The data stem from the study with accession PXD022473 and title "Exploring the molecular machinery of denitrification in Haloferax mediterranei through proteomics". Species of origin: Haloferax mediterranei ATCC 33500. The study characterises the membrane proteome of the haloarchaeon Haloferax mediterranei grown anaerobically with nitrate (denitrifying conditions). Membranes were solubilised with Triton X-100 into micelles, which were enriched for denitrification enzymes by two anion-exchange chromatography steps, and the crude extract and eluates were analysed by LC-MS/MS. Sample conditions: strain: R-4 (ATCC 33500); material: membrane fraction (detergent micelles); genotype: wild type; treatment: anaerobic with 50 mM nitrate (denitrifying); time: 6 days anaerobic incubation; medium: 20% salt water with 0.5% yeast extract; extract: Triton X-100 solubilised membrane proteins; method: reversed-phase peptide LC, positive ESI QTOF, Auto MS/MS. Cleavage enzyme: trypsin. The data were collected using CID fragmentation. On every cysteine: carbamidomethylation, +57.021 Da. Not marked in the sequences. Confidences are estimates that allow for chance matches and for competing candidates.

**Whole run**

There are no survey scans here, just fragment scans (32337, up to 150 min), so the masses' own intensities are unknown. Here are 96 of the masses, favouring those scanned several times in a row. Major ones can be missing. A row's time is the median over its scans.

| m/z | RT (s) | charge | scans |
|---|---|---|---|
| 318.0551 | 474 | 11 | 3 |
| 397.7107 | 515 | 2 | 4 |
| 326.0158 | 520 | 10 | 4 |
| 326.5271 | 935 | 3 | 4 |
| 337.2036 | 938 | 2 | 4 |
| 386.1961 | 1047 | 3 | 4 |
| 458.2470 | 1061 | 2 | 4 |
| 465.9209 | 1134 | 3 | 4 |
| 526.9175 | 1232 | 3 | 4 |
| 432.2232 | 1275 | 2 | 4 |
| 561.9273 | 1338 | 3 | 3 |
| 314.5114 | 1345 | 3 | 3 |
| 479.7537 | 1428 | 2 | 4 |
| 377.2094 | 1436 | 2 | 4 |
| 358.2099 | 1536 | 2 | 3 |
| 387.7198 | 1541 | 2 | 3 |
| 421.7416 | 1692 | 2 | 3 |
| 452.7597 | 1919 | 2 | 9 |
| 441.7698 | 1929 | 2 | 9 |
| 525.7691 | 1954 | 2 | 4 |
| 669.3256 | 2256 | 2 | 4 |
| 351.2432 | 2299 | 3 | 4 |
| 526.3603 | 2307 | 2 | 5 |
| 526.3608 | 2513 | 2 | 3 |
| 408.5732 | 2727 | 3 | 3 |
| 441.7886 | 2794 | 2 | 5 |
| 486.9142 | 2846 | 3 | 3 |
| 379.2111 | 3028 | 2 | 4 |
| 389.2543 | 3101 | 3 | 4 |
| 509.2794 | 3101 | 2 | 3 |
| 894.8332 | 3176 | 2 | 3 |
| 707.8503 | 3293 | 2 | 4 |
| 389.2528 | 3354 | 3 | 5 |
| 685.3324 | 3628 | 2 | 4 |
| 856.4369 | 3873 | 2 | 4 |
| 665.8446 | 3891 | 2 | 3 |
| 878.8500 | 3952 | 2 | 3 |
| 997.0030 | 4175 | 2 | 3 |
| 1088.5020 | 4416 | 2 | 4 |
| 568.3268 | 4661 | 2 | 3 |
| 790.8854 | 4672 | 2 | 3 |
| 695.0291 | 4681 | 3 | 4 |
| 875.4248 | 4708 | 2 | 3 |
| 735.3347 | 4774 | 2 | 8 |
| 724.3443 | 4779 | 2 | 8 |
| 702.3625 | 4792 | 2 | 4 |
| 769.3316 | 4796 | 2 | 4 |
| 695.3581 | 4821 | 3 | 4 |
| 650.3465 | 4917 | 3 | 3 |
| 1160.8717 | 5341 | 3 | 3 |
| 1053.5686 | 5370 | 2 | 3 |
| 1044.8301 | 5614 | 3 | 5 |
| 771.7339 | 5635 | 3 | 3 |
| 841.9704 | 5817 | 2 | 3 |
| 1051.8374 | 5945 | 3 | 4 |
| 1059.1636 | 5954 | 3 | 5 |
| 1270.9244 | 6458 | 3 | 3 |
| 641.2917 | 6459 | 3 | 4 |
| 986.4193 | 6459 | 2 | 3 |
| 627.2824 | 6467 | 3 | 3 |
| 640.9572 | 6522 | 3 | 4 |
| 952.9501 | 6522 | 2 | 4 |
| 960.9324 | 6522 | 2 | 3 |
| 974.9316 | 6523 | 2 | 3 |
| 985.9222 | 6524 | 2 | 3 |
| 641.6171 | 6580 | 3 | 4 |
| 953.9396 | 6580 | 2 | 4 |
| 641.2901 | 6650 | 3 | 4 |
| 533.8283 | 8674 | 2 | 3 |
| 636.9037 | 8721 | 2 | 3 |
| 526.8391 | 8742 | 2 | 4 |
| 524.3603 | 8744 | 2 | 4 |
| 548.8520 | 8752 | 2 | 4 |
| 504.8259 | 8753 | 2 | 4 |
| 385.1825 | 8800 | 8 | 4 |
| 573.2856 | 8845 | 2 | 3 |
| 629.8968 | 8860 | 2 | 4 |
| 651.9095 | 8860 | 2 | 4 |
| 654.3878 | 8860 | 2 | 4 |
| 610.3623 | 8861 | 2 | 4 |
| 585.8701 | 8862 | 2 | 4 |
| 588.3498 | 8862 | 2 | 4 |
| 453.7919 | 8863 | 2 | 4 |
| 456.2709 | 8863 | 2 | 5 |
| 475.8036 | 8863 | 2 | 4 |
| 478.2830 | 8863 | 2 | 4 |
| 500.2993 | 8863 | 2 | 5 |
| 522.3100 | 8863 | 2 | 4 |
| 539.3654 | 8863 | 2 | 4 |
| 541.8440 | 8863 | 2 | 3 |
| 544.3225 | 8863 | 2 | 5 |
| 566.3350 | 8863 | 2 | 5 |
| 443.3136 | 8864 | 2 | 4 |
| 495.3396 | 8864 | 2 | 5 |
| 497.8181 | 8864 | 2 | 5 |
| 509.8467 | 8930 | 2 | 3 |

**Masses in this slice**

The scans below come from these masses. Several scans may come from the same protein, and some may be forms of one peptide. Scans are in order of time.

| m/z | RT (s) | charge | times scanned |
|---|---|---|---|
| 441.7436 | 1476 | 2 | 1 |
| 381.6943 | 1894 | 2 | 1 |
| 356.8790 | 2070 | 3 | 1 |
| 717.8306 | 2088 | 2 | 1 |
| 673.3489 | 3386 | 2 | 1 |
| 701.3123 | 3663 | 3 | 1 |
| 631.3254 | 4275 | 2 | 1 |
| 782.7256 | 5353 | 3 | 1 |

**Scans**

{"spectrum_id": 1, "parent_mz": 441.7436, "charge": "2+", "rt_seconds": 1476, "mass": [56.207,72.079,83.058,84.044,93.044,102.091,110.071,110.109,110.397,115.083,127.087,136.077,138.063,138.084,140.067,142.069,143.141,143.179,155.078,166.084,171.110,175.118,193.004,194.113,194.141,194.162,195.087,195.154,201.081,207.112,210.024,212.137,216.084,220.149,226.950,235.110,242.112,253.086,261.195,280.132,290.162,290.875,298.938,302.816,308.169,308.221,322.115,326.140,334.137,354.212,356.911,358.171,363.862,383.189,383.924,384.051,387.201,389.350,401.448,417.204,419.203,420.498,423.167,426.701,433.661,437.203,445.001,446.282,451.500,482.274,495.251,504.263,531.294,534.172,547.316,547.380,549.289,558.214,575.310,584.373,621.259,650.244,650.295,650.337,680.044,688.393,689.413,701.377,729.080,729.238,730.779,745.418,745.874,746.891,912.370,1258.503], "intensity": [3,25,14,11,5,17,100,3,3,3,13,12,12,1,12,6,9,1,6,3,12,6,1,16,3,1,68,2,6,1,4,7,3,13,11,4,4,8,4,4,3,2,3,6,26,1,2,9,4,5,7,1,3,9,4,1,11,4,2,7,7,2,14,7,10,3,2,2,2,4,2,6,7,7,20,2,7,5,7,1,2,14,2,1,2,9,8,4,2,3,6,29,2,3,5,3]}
Putative peptide: HGLEGLTR, 0.95
Interpreted peaks: 84.04 -> E-H2O immonium; 110.07 -> H immonium; 175.12 -> y1; 195.09 -> b2; 290.16 -> b3-H2O; 308.17 -> b3; 419.20 -> b4-H2O; 575.31 -> y5; 688.39 -> y6; 745.42 -> y7

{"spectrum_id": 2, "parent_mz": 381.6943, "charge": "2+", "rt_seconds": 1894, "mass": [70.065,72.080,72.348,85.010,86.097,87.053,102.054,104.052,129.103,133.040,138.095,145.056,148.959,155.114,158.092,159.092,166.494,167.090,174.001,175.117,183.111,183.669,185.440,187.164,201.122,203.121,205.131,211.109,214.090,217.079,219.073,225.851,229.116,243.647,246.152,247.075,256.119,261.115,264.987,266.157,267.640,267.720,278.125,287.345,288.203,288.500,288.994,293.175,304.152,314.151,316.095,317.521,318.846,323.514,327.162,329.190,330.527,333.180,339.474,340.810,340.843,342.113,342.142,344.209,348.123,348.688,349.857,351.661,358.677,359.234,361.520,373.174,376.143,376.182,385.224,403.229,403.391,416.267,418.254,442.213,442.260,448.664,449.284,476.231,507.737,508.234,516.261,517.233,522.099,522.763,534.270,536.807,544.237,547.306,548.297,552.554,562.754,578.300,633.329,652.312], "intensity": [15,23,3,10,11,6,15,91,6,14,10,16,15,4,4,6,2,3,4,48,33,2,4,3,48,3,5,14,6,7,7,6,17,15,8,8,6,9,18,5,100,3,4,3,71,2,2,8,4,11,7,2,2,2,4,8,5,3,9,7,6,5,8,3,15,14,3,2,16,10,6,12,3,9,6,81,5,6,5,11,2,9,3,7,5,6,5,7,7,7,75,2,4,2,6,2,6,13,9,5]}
Putative peptide: no peptide assigned

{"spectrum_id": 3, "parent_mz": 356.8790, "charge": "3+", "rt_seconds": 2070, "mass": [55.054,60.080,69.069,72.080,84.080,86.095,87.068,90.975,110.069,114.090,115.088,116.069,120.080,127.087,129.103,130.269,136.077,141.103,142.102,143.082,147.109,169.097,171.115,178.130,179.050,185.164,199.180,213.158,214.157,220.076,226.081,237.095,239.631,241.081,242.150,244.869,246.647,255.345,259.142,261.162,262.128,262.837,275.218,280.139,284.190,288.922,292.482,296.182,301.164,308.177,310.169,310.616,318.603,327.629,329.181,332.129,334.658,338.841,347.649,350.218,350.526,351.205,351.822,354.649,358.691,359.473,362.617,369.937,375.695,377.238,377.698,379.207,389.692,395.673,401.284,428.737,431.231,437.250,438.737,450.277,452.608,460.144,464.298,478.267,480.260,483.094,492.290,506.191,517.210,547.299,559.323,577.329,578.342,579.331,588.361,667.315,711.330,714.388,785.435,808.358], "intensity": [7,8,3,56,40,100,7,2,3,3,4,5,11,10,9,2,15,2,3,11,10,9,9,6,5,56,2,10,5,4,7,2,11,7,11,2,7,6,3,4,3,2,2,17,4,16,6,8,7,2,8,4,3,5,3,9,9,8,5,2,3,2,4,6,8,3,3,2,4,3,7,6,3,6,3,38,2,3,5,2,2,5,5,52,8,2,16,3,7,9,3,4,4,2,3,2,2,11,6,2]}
Putative peptide: IVAAHVPAYK, 0.99
Interpreted peaks: 72.08 -> V immonium; 84.08 -> K-NH3 immonium; 86.10 -> L/I immonium; 110.07 -> H immonium; 129.10 -> y1-H2O; 136.08 -> Y immonium; 141.10 -> PA-CO internal; 143.08 -> AA internal; 147.11 -> y1; 169.10 -> PA internal; 185.16 -> a2; 213.16 -> b2; 239.63 -> y4++; 242.15 -> VAA internal; 246.65 -> b5++; 280.14 -> AAH internal; 284.19 -> b3; 296.18 -> b6++; 310.17 -> y2; 351.21 -> prec-NH3+++; 379.21 -> VAAH internal; 428.74 -> y8++; 464.30 -> a5; 478.27 -> y4; 492.29 -> b5; 577.33 -> y5; 714.39 -> y6; 785.44 -> y7

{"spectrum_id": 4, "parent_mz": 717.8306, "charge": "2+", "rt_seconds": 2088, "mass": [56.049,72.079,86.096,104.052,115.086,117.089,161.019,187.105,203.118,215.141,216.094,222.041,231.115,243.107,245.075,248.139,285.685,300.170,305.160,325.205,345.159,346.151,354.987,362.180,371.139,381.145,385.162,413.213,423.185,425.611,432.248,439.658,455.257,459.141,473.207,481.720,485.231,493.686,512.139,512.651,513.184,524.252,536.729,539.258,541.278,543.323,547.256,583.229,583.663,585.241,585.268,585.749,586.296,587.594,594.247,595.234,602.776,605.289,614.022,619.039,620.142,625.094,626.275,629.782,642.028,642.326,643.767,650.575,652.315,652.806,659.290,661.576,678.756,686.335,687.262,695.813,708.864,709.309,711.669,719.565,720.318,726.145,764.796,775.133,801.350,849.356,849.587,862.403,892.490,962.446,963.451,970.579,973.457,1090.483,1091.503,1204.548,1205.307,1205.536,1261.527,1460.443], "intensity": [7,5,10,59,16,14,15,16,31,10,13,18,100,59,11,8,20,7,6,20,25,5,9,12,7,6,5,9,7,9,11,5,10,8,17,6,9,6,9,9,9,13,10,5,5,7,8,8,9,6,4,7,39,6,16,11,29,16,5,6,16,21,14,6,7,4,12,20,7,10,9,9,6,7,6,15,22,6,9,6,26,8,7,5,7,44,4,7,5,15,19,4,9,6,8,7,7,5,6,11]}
Putative peptide: MVNQIEDTAEER, 0.99
Interpreted peaks: 72.08 -> V immonium; 86.10 -> L/I immonium; 104.05 -> M immonium; 203.12 -> a2; 231.12 -> b2; 345.16 -> b3; 473.21 -> y8-NH3++; 481.72 -> y8++; 586.30 -> b5; 602.78 -> y10++; 605.29 -> y5; 652.32 -> y11++; 709.31 -> prec-NH3++; 720.32 -> y6; 849.36 -> y7; 962.45 -> y8; 1090.48 -> y9; 1204.55 -> y10

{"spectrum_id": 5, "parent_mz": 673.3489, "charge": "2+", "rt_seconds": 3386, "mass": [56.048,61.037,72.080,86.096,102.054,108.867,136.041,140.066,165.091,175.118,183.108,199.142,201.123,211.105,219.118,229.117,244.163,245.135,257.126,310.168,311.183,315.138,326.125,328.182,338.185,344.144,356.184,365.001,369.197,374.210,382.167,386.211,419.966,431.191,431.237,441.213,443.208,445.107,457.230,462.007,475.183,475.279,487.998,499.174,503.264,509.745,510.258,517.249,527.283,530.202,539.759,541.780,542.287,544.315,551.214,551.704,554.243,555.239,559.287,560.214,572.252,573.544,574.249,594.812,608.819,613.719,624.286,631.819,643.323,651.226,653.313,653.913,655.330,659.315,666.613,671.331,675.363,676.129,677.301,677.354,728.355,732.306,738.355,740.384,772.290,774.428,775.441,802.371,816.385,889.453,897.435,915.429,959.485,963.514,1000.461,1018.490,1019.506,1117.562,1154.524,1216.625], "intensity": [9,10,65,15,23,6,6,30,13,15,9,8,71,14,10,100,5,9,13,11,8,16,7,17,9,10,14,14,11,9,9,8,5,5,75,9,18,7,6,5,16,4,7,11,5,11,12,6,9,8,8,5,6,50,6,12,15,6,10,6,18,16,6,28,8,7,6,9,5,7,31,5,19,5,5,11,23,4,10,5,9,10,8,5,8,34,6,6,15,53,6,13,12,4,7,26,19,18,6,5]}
Putative peptide: EVVEDVMLGQAR, 0.90
Interpreted peaks: 72.08 -> V immonium; 86.10 -> L/I immonium; 102.05 -> a1; 175.12 -> y1; 199.14 -> VV internal; 201.12 -> a2; 211.11 -> b2-H2O; 229.12 -> b2; 257.13 -> GQA internal; 328.18 -> b3; 338.19 -> y6++; 344.14 -> VED internal; 374.21 -> y3; 431.24 -> y4; 457.23 -> b4; 475.18 -> EDVM internal; 509.75 -> y9++; 527.28 -> y5-NH3; 544.32 -> y5; 554.24 -> b5-H2O; 559.29 -> y10++; 572.25 -> b5; 608.82 -> y11++; 643.32 -> a6; 653.31 -> b6-H2O; 671.33 -> b6; 675.36 -> y6; 774.43 -> y7; 802.37 -> b7; 889.45 -> y8; 897.44 -> b8-H2O; 1018.49 -> y9; 1117.56 -> y10; 1154.52 -> b11-NH3; 1216.63 -> y11

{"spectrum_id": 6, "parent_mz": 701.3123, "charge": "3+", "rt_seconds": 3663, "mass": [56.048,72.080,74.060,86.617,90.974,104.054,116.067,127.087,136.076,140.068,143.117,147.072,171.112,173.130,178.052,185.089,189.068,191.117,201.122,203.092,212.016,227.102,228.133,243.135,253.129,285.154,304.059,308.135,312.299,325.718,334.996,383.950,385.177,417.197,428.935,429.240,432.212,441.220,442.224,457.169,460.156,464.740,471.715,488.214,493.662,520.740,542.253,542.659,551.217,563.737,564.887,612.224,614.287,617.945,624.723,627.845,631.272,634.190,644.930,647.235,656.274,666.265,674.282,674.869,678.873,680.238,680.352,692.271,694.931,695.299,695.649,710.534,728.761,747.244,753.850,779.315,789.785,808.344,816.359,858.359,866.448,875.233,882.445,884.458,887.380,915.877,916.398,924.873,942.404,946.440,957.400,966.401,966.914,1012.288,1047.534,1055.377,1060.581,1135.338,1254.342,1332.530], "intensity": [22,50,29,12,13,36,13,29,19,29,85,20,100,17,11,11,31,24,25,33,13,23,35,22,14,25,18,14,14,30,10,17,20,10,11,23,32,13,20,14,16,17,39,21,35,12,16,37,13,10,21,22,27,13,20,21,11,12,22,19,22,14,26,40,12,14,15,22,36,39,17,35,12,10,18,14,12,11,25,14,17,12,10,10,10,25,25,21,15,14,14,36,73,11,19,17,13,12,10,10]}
Putative peptide: AVTGAFSHLYSGMNDTDCR, 0.90
Interpreted peaks: 72.08 -> V immonium; 74.06 -> T immonium; 104.05 -> M immonium; 136.08 -> Y immonium; 143.12 -> a2; 171.11 -> b2; 551.22 -> y4; 666.27 -> y11++; 695.30 -> prec-H2O+++; 866.45 -> b9-H2O; 884.46 -> b9; 887.38 -> y15++; 915.88 -> y16++; 957.40 -> y17-H2O++; 966.40 -> y17++; 1047.53 -> b10; 1055.38 -> y9

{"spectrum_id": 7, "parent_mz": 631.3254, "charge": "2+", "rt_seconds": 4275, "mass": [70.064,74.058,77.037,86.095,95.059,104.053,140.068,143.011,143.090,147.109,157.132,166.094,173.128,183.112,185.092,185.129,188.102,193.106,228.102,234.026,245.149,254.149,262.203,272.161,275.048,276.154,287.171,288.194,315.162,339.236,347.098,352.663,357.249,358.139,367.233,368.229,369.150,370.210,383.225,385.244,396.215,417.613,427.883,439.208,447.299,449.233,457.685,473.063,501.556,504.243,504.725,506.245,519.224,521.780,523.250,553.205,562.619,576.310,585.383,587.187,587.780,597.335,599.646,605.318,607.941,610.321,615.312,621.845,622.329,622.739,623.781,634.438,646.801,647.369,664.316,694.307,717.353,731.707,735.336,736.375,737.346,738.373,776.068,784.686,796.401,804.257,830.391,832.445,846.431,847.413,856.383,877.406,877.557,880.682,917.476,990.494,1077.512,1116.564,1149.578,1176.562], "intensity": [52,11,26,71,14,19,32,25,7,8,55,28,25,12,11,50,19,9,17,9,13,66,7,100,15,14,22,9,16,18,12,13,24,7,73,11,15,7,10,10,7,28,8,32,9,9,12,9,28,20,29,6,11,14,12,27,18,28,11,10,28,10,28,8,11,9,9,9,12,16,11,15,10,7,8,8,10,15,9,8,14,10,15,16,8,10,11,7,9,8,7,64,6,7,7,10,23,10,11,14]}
Putative peptide: IASIPEFPMEK, 0.95
Interpreted peaks: 70.06 -> P immonium; 86.10 -> L/I immonium; 104.05 -> M immonium; 157.13 -> a2; 185.13 -> b2; 254.15 -> b3-H2O; 272.16 -> b3; 276.15 -> y2; 357.25 -> a4; 367.23 -> b4-H2O; 385.24 -> b4; 439.21 -> y7++; 504.24 -> y4; 622.33 -> prec-H2O++; 877.41 -> y7; 990.49 -> y8; 1077.51 -> y9

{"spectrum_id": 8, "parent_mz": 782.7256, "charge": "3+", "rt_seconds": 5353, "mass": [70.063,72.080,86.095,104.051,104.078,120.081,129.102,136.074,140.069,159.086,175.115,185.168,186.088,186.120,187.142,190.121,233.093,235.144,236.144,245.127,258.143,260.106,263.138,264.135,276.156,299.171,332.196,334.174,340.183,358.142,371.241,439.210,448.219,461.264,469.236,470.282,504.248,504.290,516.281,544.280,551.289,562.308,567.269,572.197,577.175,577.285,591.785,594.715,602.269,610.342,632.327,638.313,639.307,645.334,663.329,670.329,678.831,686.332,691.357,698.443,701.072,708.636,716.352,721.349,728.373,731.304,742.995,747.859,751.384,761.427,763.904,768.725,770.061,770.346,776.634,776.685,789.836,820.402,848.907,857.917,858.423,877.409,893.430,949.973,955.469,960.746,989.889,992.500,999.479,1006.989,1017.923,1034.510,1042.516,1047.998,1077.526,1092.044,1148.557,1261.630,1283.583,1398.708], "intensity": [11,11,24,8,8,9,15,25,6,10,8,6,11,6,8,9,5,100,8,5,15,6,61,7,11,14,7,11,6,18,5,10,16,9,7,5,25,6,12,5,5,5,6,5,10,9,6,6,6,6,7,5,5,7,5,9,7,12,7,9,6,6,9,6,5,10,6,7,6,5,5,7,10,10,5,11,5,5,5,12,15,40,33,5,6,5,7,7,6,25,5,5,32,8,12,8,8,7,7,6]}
Compared with scan 7, the neutral mass is about 1084.52 Da heavier. Recurring here: that scan's y2, y4, y7, y7++ and y9.
Putative peptide: YVANIAGMQHIASIPEFPMEK, 0.99
Interpreted peaks: 70.06 -> P immonium; 72.08 -> V immonium; 86.10 -> L/I immonium; 104.05 -> M immonium; 120.08 -> F immonium; 129.10 -> y1-H2O; 136.07 -> Y immonium; 186.09 -> AN internal; 235.14 -> a2; 245.13 -> b2-H2O; 258.14 -> y2-H2O; 260.11 -> MQ internal; 263.14 -> b2; 276.16 -> y2; 299.17 -> ANI internal; 334.17 -> b3; 340.18 -> IPE internal; 358.14 -> PME internal; 439.21 -> y7++; 448.22 -> b4; 504.25 -> y4; 544.28 -> b5-NH3; 670.33 -> b13-NH3++; 678.83 -> b13++; 691.36 -> y12-NH3++; 728.37 -> y20+++; 731.30 -> PEFPME internal; 820.40 -> b8; 848.91 -> y15-H2O++; 857.92 -> y15++; 858.42 -> y15++ isotope; 877.41 -> y7; 893.43 -> y16++; 949.97 -> y17++; 1006.99 -> y18++; 1042.52 -> y19++; 1077.53 -> y9; 1092.04 -> y20++; 1148.56 -> y10; 1261.63 -> y11; 1398.71 -> y12

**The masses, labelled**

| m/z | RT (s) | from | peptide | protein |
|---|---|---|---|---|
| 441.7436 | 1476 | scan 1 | HGLEGLTR | bdhA |
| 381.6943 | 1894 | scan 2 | unknown | - |
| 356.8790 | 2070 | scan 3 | IVAAHVPAYK | dmd |
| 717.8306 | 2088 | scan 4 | MVNQIEDTAEER | bdhA |
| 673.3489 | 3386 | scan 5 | EVVEDVMLGQAR | bdhA |
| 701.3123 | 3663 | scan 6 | AVTGAFSHLYSGMNDTDCR | dmd |
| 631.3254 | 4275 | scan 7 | IASIPEFPMEK | bdhA |
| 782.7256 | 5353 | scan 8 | YVANIAGMQHIASIPEFPMEK | bdhA |

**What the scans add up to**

- Scans 1, 4, 5, 7 and 8: 5 peptides of D-beta-hydroxybutyrate dehydrogenase (bdhA, I3RBG9). These scans cover residues 110-130, 186-193, 218-229 and 235-246 of its 287 residues.
- Scans 3 and 6: 2 peptides of Diphosphomevalonate decarboxylase (dmd, I3R4N4). These scans cover residues 143-161 and 175-184 of its 324 residues.